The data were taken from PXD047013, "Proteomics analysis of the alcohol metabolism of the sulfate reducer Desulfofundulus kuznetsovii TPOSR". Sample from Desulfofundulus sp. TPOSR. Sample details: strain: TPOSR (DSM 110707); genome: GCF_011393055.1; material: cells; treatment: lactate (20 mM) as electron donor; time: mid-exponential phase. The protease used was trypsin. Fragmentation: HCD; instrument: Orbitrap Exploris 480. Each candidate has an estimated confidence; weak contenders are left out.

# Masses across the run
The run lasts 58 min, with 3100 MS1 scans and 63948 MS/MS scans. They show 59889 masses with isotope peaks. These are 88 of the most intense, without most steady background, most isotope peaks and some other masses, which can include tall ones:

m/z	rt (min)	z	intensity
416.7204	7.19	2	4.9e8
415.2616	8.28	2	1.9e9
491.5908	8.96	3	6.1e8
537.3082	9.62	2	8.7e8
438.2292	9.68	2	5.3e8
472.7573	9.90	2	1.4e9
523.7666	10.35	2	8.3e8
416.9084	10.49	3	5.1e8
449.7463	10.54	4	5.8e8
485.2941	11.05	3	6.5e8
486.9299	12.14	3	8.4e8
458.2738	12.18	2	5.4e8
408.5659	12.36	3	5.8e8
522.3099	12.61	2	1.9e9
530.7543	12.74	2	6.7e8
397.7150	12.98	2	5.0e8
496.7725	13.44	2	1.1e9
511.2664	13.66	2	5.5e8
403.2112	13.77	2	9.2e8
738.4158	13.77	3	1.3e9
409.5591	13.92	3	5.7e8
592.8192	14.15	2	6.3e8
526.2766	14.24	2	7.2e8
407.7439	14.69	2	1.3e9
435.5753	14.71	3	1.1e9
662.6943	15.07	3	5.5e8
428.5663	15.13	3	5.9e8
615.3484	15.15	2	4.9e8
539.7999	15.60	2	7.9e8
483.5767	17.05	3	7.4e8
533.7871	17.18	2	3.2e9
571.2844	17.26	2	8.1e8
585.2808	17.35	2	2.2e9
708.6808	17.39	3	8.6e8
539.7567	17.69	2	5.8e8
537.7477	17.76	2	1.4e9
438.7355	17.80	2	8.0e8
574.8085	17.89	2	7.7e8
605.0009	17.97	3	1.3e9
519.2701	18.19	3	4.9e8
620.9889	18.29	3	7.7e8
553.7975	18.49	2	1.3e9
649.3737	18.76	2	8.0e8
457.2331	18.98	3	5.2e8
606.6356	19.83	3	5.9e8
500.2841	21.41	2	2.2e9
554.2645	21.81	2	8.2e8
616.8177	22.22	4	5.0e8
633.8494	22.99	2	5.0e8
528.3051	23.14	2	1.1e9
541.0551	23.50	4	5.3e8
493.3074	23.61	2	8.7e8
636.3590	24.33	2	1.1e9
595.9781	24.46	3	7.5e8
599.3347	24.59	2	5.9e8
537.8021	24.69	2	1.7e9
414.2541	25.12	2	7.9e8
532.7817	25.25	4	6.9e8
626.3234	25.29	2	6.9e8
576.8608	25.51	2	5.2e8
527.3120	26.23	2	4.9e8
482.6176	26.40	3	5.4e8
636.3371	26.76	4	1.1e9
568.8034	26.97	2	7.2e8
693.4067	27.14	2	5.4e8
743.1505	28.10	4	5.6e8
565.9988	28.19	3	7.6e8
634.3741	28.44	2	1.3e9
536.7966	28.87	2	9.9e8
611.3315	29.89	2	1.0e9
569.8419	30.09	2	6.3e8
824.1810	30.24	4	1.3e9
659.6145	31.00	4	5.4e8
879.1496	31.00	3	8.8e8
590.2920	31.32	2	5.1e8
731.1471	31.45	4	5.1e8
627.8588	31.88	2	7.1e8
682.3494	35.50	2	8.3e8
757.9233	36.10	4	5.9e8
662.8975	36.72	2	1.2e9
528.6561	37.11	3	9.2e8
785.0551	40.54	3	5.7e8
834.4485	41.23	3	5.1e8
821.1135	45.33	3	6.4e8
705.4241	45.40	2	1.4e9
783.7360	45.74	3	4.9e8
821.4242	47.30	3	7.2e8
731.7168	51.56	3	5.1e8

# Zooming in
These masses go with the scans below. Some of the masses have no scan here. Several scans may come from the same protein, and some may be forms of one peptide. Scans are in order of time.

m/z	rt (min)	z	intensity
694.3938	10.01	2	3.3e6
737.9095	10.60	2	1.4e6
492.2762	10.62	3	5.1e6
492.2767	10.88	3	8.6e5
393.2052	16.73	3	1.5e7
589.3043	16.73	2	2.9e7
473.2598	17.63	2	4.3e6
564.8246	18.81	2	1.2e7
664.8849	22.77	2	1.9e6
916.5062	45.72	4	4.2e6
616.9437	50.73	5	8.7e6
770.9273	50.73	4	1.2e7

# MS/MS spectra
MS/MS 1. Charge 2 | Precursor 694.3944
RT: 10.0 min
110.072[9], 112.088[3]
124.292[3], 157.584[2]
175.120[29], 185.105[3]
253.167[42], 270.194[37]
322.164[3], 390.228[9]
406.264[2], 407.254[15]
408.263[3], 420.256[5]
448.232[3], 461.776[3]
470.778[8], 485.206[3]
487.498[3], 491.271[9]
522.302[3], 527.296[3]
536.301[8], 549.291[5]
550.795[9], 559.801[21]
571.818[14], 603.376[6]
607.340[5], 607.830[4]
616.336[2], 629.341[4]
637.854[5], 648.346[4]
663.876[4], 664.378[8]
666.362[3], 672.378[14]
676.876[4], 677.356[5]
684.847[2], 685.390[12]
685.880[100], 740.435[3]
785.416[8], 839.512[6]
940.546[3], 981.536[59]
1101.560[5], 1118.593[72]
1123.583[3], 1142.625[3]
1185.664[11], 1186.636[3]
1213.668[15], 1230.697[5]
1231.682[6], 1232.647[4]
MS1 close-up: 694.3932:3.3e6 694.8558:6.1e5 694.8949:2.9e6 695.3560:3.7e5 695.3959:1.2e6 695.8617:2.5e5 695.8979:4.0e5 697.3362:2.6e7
Identified fragments: 175.12 -> y(1) +R; 448.23 -> y(4) +MAA; 549.29 -> y(5) +T; 648.35 -> y(6) +V; 785.42 -> y(7) +H; 981.54 -> y(9) +PV; 491.27 -> y(9)^2; 1118.59 -> y(10) +H; 559.80 -> y(10)^2; 637.85 -> y(11)^2 +R; 270.19 -> b(2) +IR; 407.25 -> b(3) +H; 603.38 -> b(5) +PV; 740.44 -> b(6) +H; 839.51 -> b(7) +V; 420.26 -> b(7)^2; 940.55 -> b(8) +T; 470.78 -> b(8)^2; 536.30 -> b(9)^2 +M; 1142.63 -> b(10) +A; 571.82 -> b(10)^2; 1213.67 -> b(11) +A; 607.34 -> b(11)^2; 1101.56 -> y(10)-17; 550.80 -> y(10)-18^2; 629.34 -> y(11)-17^2; 253.17 -> b(2)-17; 390.23 -> b(3)-17; 461.78 -> b(8)-18^2; 527.30 -> b(9)-18^2; 685.39 -> parent-18^2; 685.88 -> parent-17^2; 110.07 -> Imm-H; 112.09 -> Imm-R-17
Sequence: IRHPVHVTMAAR, 0.99
From: Probable transaldolase (tal, A0A1M6KCQ2, Desulfofundulus thermosubterraneus)

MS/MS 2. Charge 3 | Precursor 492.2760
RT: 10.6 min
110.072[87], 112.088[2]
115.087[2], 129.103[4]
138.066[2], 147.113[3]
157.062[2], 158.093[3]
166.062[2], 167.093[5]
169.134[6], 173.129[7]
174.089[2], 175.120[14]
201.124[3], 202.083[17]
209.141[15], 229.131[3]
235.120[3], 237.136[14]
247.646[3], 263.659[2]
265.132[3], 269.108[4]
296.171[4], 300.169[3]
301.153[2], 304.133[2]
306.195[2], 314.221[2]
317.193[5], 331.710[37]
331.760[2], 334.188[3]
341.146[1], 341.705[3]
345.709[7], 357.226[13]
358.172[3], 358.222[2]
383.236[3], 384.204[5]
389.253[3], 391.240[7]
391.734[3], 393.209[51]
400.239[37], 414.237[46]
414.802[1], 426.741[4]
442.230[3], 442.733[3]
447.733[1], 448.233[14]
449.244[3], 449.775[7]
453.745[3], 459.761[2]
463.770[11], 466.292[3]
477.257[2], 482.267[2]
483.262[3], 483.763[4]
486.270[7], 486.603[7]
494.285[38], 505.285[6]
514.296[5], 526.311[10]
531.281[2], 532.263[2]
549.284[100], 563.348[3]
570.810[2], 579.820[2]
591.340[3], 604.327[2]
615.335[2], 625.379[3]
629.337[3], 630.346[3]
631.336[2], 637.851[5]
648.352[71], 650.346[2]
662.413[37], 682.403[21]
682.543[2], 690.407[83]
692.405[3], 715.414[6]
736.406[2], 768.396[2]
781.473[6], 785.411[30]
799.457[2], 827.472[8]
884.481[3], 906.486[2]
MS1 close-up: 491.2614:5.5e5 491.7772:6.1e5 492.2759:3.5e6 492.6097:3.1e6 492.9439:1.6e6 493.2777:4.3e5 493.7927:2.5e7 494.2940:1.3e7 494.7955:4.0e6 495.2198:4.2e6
Relative to scan 1, this peptide measures about 87.03 Da heavier. The peaks in common include that scan's y(1), y(4), y(5), y(6), y(7) and y(11)^2. Shifted by that mass, divided by the ion's charge: that scan's b(2) to 357.23 (b(3) here), b(3) to 494.29 (b(4) here), b(5) to 690.41 (b(6) here), b(6) to 827.47 (b(7) here), b(7)^2 to 463.77 (b(8)^2 here).
Identified fragments: 175.12 -> y(1) +R; 317.19 -> y(3) +AA; 448.23 -> y(4) +M; 549.28 -> y(5) +T; 648.35 -> y(6) +V; 785.41 -> y(7) +H; 393.21 -> y(7)^2; 884.48 -> y(8) +V; 637.85 -> y(11)^2 +RHP; 201.12 -> b(2) +SI; 357.23 -> b(3) +R; 494.29 -> b(4) +H; 247.65 -> b(4)^2; 591.34 -> b(5) +P; 296.17 -> b(5)^2; 690.41 -> b(6) +V; 345.71 -> b(6)^2; 827.47 -> b(7) +H; 414.24 -> b(7)^2; 463.77 -> b(8)^2 +V; 514.30 -> b(9)^2 +T; 579.82 -> b(10)^2 +M; 615.34 -> b(11)^2 +A; 158.09 -> y(1)-17; 229.13 -> y(2)-17; 300.17 -> y(3)-17; 532.26 -> y(5)-17; 630.35 -> y(6)-18; 384.20 -> y(7)-18^2; 482.27 -> y(9)-18^2; 629.34 -> y(11)-17^2; 477.26 -> b(4)-17; 505.29 -> b(9)-18^2; 570.81 -> b(10)-18^2; 173.13 -> a(2); 466.29 -> a(4); 563.35 -> a(5); 662.41 -> a(6); 486.27 -> parent-18^3; 486.60 -> parent-17^3; 209.14 -> internal-VH-28; 235.12 -> internal-HP; 237.14 -> internal-VH; 304.13 -> internal-TMA; 334.19 -> internal-HPV; 110.07 -> Imm-H; 112.09 -> Imm-R-17
Sequence: SIRHPVHVTMAAR, 0.99
From: Probable transaldolase (tal, A0A1M6KCQ2, Desulfofundulus thermosubterraneus)

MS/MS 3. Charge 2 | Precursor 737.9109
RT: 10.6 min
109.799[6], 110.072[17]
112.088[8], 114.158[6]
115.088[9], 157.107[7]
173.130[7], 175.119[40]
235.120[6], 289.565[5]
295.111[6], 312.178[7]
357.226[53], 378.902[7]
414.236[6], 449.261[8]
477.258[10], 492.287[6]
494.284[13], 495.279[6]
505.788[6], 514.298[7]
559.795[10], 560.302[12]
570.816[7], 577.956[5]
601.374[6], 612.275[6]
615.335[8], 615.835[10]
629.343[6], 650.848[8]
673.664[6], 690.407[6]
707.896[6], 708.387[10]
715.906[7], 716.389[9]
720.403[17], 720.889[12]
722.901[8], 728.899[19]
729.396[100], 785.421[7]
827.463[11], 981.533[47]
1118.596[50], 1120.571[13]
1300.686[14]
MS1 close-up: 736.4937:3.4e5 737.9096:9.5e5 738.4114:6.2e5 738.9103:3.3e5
The same neutral mass as scan 2, in a different charge state and at about the same time. Shared peaks include that scan's b(4), b(6), b(7), b(7)^2, b(9)^2, b(11)^2, y(1) and y(7).
Identified fragments: 175.12 -> y(1) +R; 785.42 -> y(7); 981.53 -> y(9) +PV; 1118.60 -> y(10) +H; 559.80 -> y(10)^2; 357.23 -> b(3) +SIR; 494.28 -> b(4) +H; 690.41 -> b(6) +PV; 827.46 -> b(7) +H; 414.24 -> b(7)^2; 514.30 -> b(9)^2 +VT; 615.34 -> b(11)^2 +MA; 1300.69 -> b(12) +A; 650.85 -> b(12)^2; 157.11 -> y(1)-18; 629.34 -> y(11)-17^2; 477.26 -> b(4)-17; 505.79 -> b(9)-17^2; 570.82 -> b(10)-18^2; 173.13 -> a(2); 728.90 -> parent-18^2; 729.40 -> parent-17^2; 235.12 -> internal-HP; 110.07 -> Imm-H; 112.09 -> Imm-R-17; 560.30 -> y(10)^2 13C; 615.84 -> b(11)^2 13C
Sequence: SIRHPVHVTMAAR, 0.99
From: Probable transaldolase (tal, A0A1M6KCQ2, Desulfofundulus thermosubterraneus)

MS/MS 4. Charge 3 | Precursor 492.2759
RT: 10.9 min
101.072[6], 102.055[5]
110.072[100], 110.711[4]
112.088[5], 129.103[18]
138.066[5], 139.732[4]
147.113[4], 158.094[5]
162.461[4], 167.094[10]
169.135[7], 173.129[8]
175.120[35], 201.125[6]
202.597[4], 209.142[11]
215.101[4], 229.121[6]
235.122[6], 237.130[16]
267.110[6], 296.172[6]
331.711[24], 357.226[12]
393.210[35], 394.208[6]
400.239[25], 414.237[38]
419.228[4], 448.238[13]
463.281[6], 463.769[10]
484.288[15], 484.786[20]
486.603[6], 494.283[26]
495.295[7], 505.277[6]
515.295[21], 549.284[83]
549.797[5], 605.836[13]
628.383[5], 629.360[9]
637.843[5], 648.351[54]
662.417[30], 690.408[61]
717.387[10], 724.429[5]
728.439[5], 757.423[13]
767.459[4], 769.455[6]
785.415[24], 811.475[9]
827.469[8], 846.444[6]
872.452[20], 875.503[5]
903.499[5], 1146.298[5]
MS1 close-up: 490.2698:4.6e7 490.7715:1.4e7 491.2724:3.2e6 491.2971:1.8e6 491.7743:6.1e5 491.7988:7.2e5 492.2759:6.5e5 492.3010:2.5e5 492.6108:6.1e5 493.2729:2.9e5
The same precursor as scan 2 and at about the same time. The peaks in common include that scan's b(8)^2, y(1), y(4), y(5), y(6), y(7), y(7)^2 and y(11)^2.
Identified fragments: 175.12 -> y(1) +R; 448.24 -> y(4) +MAA; 549.28 -> y(5) +T; 648.35 -> y(6) +V; 785.42 -> y(7) +H; 393.21 -> y(7)^2; 637.84 -> y(11)^2; 201.13 -> b(2) +SI; 357.23 -> b(3) +R; 494.28 -> b(4) +H; 296.17 -> b(5)^2 +P; 690.41 -> b(6) +V; 827.47 -> b(7) +H; 414.24 -> b(7)^2; 463.77 -> b(8)^2 +V; 158.09 -> y(1)-17; 173.13 -> a(2); 662.42 -> a(6); 486.60 -> parent-17^3; 235.12 -> internal-HP; 110.07 -> Imm-H; 112.09 -> Imm-R-17
Sequence: SIRHPVHVTMAAR, 0.99
From: Probable transaldolase (tal, A0A1M6KCQ2, Desulfofundulus thermosubterraneus)

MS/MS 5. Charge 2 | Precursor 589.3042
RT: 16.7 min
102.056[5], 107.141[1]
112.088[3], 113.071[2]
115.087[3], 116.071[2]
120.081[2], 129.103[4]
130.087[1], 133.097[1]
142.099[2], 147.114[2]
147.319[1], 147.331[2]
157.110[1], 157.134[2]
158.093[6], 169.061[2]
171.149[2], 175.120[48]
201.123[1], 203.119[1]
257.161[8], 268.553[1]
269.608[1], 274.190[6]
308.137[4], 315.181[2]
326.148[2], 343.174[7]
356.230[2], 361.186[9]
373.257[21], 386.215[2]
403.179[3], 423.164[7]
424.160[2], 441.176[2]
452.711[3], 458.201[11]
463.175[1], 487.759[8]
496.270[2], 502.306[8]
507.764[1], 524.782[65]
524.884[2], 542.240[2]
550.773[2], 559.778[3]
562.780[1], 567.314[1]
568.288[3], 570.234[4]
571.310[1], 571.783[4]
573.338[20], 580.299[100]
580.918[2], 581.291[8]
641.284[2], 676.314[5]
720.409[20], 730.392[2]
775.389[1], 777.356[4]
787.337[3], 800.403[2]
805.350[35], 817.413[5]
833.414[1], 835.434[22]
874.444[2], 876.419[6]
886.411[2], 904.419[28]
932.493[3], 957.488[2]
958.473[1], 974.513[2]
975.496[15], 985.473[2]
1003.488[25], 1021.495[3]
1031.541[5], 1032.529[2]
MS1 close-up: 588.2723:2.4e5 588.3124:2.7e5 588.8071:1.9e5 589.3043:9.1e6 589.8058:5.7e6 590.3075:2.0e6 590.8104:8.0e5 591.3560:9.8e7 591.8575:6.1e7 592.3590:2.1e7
Identified fragments: 175.12 -> y(1) +R; 274.19 -> y(2) +V; 373.26 -> y(3) +V; 502.31 -> y(4) +E; 573.34 -> y(5) +A; 720.41 -> y(6) +F; 835.43 -> y(7) +D; 496.27 -> y(8)^2 +R; 524.78 -> y(9)^2 +G; 343.17 -> b(3) +EGR; 458.20 -> b(4) +D; 676.31 -> b(6) +FA; 805.35 -> b(7) +E; 403.18 -> b(7)^2; 904.42 -> b(8) +V; 452.71 -> b(8)^2; 1003.49 -> b(9) +V; 157.11 -> y(1)-18; 158.09 -> y(1)-17; 257.16 -> y(2)-17; 356.23 -> y(3)-17; 974.51 -> y(8)-17; 487.76 -> y(8)-17^2; 169.06 -> b(2)-18; 326.15 -> b(3)-17; 441.18 -> b(4)-17; 787.34 -> b(7)-18; 886.41 -> b(8)-18; 985.47 -> b(9)-18; 102.06 -> a(1); 315.18 -> a(3); 777.36 -> a(7); 876.42 -> a(8); 975.50 -> a(9); 580.30 -> parent-18^2; 112.09 -> Imm-R-17; 120.08 -> Imm-F
Sequence: EGRDFAEVVR, 0.99
From: Probable transaldolase (tal, A0A1M6KCQ2, Desulfofundulus thermosubterraneus)

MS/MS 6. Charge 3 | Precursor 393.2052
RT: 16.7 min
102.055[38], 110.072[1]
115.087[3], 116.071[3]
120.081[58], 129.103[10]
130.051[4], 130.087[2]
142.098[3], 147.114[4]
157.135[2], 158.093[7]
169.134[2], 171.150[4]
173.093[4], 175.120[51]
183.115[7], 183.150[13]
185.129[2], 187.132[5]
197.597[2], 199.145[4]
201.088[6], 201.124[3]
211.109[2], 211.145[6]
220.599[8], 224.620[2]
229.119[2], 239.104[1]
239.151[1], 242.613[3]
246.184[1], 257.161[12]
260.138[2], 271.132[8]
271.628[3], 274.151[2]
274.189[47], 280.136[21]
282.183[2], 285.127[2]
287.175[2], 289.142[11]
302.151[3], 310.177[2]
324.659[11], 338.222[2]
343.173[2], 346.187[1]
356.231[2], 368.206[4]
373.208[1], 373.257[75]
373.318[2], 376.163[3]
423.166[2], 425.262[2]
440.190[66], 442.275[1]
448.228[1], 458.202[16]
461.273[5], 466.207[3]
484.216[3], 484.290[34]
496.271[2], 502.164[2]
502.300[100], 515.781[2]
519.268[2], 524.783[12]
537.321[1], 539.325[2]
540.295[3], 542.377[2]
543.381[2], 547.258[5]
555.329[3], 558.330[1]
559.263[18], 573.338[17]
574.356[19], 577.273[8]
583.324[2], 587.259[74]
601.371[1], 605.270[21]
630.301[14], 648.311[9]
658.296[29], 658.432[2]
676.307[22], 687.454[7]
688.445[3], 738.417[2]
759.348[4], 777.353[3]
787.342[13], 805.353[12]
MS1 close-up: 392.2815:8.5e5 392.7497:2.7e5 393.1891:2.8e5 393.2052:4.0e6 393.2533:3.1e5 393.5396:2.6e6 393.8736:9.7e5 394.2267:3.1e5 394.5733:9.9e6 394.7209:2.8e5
Same neutral mass as scan 5, in a different charge state and at about the same time. Shared peaks include scan 5's b(7), y(1), y(2), y(3), y(4), y(5), y(8)^2 and y(9)^2.
Identified fragments: 175.12 -> y(1) +R; 274.19 -> y(2) +V; 373.26 -> y(3) +V; 187.13 -> y(3)^2; 502.30 -> y(4) +E; 573.34 -> y(5) +A; 287.18 -> y(5)^2; 496.27 -> y(8)^2 +RDF; 524.78 -> y(9)^2 +G; 343.17 -> b(3) +EGR; 458.20 -> b(4) +D; 605.27 -> b(5) +F; 676.31 -> b(6) +A; 805.35 -> b(7) +E; 158.09 -> y(1)-17; 257.16 -> y(2)-17; 356.23 -> y(3)-17; 484.29 -> y(4)-18; 555.33 -> y(5)-18; 515.78 -> y(9)-18^2; 440.19 -> b(4)-18; 220.60 -> b(4)-18^2; 587.26 -> b(5)-18; 658.30 -> b(6)-18; 787.34 -> b(7)-18; 102.06 -> a(1); 577.27 -> a(5); 648.31 -> a(6); 777.35 -> a(7); 171.15 -> internal-VV-28; 173.09 -> internal-AE-28; 199.15 -> internal-VV; 201.09 -> internal-AE; 201.12 -> internal-EV-28; 211.11 -> internal-EV-18; 229.12 -> internal-EV; 120.08 -> Imm-F
Sequence: EGRDFAEVVR, 0.99
From: Probable transaldolase (tal, A0A1M6KCQ2, Desulfofundulus thermosubterraneus)

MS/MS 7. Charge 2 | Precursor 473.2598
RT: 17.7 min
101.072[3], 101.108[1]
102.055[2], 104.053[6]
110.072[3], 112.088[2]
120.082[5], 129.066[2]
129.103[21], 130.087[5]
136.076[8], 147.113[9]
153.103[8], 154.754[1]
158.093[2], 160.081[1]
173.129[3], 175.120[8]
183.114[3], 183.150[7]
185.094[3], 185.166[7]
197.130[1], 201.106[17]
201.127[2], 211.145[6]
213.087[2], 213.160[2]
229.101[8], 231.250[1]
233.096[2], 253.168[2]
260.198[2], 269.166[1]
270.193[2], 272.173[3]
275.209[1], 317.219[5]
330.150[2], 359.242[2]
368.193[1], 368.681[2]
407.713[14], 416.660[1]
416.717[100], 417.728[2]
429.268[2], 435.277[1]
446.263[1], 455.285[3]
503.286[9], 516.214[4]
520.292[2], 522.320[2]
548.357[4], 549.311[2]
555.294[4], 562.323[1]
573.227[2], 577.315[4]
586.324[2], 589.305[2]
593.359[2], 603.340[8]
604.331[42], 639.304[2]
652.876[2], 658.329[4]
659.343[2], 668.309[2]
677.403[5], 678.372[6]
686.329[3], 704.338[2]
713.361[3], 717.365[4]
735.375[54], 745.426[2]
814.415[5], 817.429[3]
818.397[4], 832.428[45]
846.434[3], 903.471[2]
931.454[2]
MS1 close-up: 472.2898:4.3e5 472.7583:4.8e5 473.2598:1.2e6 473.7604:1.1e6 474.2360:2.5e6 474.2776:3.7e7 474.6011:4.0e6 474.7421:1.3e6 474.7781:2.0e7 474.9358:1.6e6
Identified fragments: 147.11 -> y(1) +K; 260.20 -> y(2) +L; 317.22 -> y(3) +G; 446.26 -> y(4) +E; 503.29 -> y(5) +G; 604.33 -> y(6) +T; 735.38 -> y(7) +M; 368.19 -> y(7)^2; 832.43 -> y(8) +P; 416.72 -> y(8)^2; 211.15 -> b(2) +IP; 686.33 -> b(7); 129.10 -> y(1)-18; 130.09 -> y(1)-17; 586.32 -> y(6)-18; 717.37 -> y(7)-18; 814.42 -> y(8)-18; 407.71 -> y(8)-18^2; 668.31 -> b(7)-18; 183.15 -> a(2); 658.33 -> a(7); 201.11 -> internal-PM-28; 229.10 -> internal-PM; 233.10 -> internal-MT; 330.15 -> internal-PMT; 516.21 -> internal-PMTGE; 101.11 -> Imm-K; 102.06 -> Imm-E; 104.05 -> Imm-M
Sequence: IPMTGEGLK, 0.99
From: Probable transaldolase (tal, A0A1M6KCQ2, Desulfofundulus thermosubterraneus)

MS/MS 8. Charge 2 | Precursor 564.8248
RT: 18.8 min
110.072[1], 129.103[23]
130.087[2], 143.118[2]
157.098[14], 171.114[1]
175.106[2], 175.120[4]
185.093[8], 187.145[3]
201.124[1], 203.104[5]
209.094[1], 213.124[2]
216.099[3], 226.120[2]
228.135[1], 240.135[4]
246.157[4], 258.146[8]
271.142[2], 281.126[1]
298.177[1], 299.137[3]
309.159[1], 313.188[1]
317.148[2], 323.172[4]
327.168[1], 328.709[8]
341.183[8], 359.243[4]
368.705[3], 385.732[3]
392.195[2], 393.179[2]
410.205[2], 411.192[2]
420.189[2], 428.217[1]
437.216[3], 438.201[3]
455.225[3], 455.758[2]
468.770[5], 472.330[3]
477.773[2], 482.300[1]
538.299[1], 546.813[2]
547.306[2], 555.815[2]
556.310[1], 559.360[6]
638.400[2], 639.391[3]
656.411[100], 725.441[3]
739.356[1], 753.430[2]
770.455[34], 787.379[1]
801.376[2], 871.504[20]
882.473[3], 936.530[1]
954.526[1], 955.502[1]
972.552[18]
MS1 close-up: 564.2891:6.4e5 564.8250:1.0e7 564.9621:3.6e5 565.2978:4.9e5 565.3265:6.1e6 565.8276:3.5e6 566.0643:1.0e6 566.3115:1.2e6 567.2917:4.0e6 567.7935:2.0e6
Identified fragments: 175.12 -> y(1) +R; 246.16 -> y(2) +A; 359.24 -> y(3) +I; 472.33 -> y(4) +L; 559.36 -> y(5) +S; 656.41 -> y(6) +P; 328.71 -> y(6)^2; 770.46 -> y(7) +N; 385.73 -> y(7)^2; 871.50 -> y(8) +T; 972.55 -> y(9) +T; 157.10 -> b(2) +GV; 258.15 -> b(3) +T; 954.53 -> b(10); 638.40 -> y(6)-18; 639.39 -> y(6)-17; 753.43 -> y(7)-17; 477.77 -> y(9)-18^2; 240.14 -> b(3)-18; 341.18 -> b(4)-18; 455.23 -> b(5)-18; 129.10 -> a(2); 555.82 -> parent-18^2; 556.31 -> parent-17^2; 185.09 -> internal-PS; 201.12 -> internal-VT; 203.10 -> internal-TT; 216.10 -> internal-TN; 281.13 -> internal-NPS-18; 298.18 -> internal-PSL; 299.14 -> internal-NPS; 317.15 -> internal-TTN; 482.30 -> internal-PSLIA
Sequence: GVTTNPSLIAR, 0.99
From: Probable transaldolase (tal, A0A1M6KCQ2, Desulfofundulus thermosubterraneus)

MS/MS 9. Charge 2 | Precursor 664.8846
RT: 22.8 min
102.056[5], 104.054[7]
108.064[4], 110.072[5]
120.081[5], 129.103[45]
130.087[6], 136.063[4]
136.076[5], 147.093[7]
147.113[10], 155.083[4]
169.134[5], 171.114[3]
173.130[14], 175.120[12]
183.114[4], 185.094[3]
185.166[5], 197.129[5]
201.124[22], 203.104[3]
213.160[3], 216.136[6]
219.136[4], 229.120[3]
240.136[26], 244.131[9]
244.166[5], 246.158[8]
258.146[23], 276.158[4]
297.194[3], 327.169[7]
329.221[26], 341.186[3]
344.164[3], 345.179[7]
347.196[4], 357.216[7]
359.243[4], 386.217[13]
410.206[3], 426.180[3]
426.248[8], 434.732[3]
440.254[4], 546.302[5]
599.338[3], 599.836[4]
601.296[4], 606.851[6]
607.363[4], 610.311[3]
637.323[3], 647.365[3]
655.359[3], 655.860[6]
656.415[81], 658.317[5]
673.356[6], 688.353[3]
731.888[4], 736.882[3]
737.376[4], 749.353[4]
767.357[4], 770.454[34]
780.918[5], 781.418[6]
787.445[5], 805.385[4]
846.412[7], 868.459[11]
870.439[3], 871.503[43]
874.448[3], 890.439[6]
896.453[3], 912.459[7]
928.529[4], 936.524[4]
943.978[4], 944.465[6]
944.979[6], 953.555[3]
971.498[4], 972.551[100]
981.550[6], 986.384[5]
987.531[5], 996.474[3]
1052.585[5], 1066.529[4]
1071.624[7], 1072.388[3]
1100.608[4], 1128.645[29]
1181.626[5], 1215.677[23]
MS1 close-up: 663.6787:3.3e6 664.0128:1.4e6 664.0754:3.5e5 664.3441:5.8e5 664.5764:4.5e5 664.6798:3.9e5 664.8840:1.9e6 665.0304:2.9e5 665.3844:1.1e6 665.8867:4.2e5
Relative to scan 8, the neutral mass is about 200.12 Da heavier. Recurring here: that scan's y(1), y(2), y(3), y(6), y(7), y(8) and y(9). Shifted by that mass: scan 8's b(2) to 357.22 (b(4) here).
Identified fragments: 175.12 -> y(1) +R; 246.16 -> y(2) +A; 359.24 -> y(3) +I; 656.42 -> y(6) +PSL; 770.45 -> y(7) +N; 871.50 -> y(8) +T; 972.55 -> y(9) +T; 1071.62 -> y(10) +V; 1128.65 -> y(11) +G; 1215.68 -> y(12) +S; 201.12 -> b(2) +IS; 258.15 -> b(3) +G; 357.22 -> b(4) +V; 673.36 -> b(7) +TTN; 599.34 -> y(12)-18^2; 183.11 -> b(2)-18; 240.14 -> b(3)-18; 440.25 -> b(5)-18; 173.13 -> a(2); 329.22 -> a(4); 185.09 -> internal-PS; 203.10 -> internal-TT; 244.13 -> internal-SGV; 345.18 -> internal-SGVT; 599.84 -> y(12)-18^2 13C
Sequence: ISGVTTNPSLIAR, 0.99
From: Probable transaldolase (tal, A0A1M6KCQ2, Desulfofundulus thermosubterraneus)

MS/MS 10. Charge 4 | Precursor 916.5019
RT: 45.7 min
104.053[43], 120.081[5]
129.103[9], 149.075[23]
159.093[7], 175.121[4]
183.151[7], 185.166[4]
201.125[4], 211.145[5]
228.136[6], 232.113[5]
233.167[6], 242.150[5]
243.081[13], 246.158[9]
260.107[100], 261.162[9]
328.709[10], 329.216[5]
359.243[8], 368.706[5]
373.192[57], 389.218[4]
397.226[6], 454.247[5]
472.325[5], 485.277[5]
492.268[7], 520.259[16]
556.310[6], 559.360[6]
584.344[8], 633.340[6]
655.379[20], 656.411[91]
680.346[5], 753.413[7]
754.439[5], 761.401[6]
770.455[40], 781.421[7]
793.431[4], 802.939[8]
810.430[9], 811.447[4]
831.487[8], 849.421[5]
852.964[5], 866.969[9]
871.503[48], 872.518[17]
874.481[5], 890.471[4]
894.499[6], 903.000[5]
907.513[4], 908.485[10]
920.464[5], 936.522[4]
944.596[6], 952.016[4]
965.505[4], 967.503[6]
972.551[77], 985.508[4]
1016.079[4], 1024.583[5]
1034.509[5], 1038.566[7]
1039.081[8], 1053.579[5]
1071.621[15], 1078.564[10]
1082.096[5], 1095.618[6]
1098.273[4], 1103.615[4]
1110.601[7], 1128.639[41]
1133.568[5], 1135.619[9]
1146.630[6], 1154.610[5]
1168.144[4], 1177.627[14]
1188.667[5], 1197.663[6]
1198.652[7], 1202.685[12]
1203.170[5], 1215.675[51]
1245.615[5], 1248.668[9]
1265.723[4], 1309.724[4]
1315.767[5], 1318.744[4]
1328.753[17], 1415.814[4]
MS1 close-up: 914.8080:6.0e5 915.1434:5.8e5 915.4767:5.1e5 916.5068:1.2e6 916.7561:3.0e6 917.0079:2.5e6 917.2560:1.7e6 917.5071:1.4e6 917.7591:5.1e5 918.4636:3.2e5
Relative to scan 9, this peptide measures about 2334.22 Da heavier. The peaks in common include that scan's y(3), y(6), y(7), y(8), y(9), y(10), y(11) and y(12).
Identified fragments: 175.12 -> y(1) +R; 246.16 -> y(2) +A; 359.24 -> y(3) +I; 472.33 -> y(4) +L; 559.36 -> y(5) +S; 656.41 -> y(6) +P; 328.71 -> y(6)^2; 770.46 -> y(7) +N; 871.50 -> y(8) +T; 972.55 -> y(9) +T; 1071.62 -> y(10) +V; 1128.64 -> y(11) +G; 1215.68 -> y(12) +S; 1328.75 -> y(13) +I; 1016.08 -> y(20)^2; 1265.72 -> y(24)^2; 260.11 -> b(2) +MQ; 373.19 -> b(3) +L; 520.26 -> b(4) +F; 633.34 -> b(5) +L; 849.42 -> b(7) +DT; 920.46 -> b(8) +A; 1034.51 -> b(9) +N; 1133.57 -> b(10) +V; 1168.14 -> b(21)^2; 556.31 -> y(11)-17^2; 1197.66 -> y(12)-18; 1198.65 -> y(12)-17; 907.51 -> y(18)-18^2; 243.08 -> b(2)-17; 232.11 -> a(2); 492.27 -> a(4); 201.13 -> internal-IS; 233.17 -> internal-LF-28; 242.15 -> internal-QL; 261.16 -> internal-LF; 389.22 -> internal-QLF; 104.05 -> Imm-M; 120.08 -> Imm-F
Sequence: MQLFLDTANVEEIKKAYALGVISGVTTNPSLIAR, 0.99
From: Probable transaldolase (tal, A0A1M6KCQ2, Desulfofundulus thermosubterraneus)

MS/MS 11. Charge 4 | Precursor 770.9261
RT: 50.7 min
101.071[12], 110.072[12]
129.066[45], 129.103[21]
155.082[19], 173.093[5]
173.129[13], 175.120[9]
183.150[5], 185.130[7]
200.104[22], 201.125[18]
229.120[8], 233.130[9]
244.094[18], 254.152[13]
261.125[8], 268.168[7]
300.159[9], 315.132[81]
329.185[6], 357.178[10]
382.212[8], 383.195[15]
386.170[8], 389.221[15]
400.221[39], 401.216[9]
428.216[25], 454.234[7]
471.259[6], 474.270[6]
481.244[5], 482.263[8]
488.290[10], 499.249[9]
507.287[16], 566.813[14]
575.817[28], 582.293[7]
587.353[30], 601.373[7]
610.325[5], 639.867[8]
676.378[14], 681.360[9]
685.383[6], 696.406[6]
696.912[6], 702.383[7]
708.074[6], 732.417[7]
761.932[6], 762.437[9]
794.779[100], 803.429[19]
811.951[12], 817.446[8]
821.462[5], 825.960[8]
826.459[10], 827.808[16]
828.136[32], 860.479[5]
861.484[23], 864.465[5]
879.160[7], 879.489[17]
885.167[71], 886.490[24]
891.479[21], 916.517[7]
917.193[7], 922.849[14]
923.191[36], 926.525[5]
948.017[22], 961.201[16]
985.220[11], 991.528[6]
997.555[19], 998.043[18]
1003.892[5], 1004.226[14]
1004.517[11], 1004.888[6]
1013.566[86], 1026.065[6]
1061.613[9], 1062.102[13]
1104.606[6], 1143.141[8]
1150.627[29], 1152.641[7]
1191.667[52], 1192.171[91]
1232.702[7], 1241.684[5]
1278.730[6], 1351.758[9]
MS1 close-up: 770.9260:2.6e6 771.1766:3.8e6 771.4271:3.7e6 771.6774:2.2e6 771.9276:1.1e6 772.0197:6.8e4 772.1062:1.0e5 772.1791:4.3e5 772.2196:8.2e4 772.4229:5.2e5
Identified fragments: 175.12 -> y(1) +R; 474.27 -> y(4) +GIE; 587.35 -> y(5) +I; 702.38 -> y(6) +D; 803.43 -> y(7) +T; 916.52 -> y(8) +L; 1013.57 -> y(9) +P; 507.29 -> y(9)^2; 1150.63 -> y(10) +H; 575.82 -> y(10)^2; 1278.73 -> y(11) +K; 639.87 -> y(11)^2; 696.41 -> y(12)^2 +L; 761.93 -> y(13)^2 +M; 825.96 -> y(14)^2 +Q; 891.48 -> y(15)^2 +M; 948.02 -> y(16)^2 +L; 997.56 -> y(17)^2 +V; 1061.61 -> y(18)^2 +K; 708.07 -> y(18)^3; 1143.14 -> y(19)^2 +Y; 762.44 -> y(19)^3; 1191.67 -> y(20)^2 +P; 794.78 -> y(20)^3; 827.81 -> y(21)^3 +V; 861.48 -> y(22)^3 +T; 885.17 -> y(23)^3 +A; 922.85 -> y(24)^3 +I; 961.20 -> y(25)^3 +D; 1003.89 -> y(27)^3 +GA; 129.07 -> b(2) +AG; 200.10 -> b(3) +A; 315.13 -> b(4) +D; 428.22 -> b(5) +I; 499.25 -> b(6) +A; 926.53 -> b(26)^3; 400.22 -> y(3)-17; 566.81 -> y(10)-18^2; 817.45 -> y(14)-17^2; 1232.70 -> y(21)-17^2; 481.24 -> b(6)-18; 582.29 -> b(7)-18; 681.36 -> b(8)-18; 1026.07 -> b(19)-17^2; 101.07 -> a(2); 471.26 -> a(6); 155.08 -> internal-AT-18; 173.09 -> internal-AT; 173.13 -> internal-TV-28; 185.13 -> internal-IA; 201.13 -> internal-TV; 229.12 -> internal-DI; 233.13 -> internal-PY-28; 244.09 -> internal-GAD; 261.13 -> internal-PY; 300.16 -> internal-ADI; 357.18 -> internal-GADI; 389.22 -> internal-PYK; 488.29 -> internal-VPYK; 601.37 -> internal-PYKVL; 732.42 -> internal-PYKVLM; 110.07 -> Imm-H; 696.91 -> y(12)^2 13C; 826.46 -> y(14)^2 13C; 828.14 -> y(21)^3 13C; 923.19 -> y(24)^3 13C; 1004.23 -> y(27)^3 13C; 1192.17 -> y(20)^2 13C
Sequence: AGADIATVPYKVLMQMLKHPLTDIGIER, 0.99
From: Probable transaldolase (tal, A0A1M6KCQ2, Desulfofundulus thermosubterraneus)

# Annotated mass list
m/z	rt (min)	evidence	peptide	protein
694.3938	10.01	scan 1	IRHPVHVTMAAR	tal
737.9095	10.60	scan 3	SIRHPVHVTMAAR	tal
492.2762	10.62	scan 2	SIRHPVHVTMAAR	tal
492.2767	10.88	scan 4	SIRHPVHVTMAAR	tal
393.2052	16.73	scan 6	EGRDFAEVVR	tal
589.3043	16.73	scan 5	EGRDFAEVVR	tal
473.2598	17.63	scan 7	IPMTGEGLK	tal
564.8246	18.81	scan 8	GVTTNPSLIAR	tal
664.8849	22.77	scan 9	ISGVTTNPSLIAR	tal
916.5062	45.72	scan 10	MQLFLDTANVEEIKKAYALGVISGVTTNPSLIAR	tal
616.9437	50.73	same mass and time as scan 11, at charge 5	AGADIATVPYKVLMQMLKHPLTDIGIER	tal
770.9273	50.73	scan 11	AGADIATVPYKVLMQMLKHPLTDIGIER	tal

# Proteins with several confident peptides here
- Scans 1, 2, 3, 4, 5, 6, 7, 8, 9, 10 and 11: 8 peptides of Probable transaldolase (tal, A0A1M6KCQ2, Desulfofundulus thermosubterraneus). These scans cover residues 1-44, 84-92 and 164-204 of its 215 residues.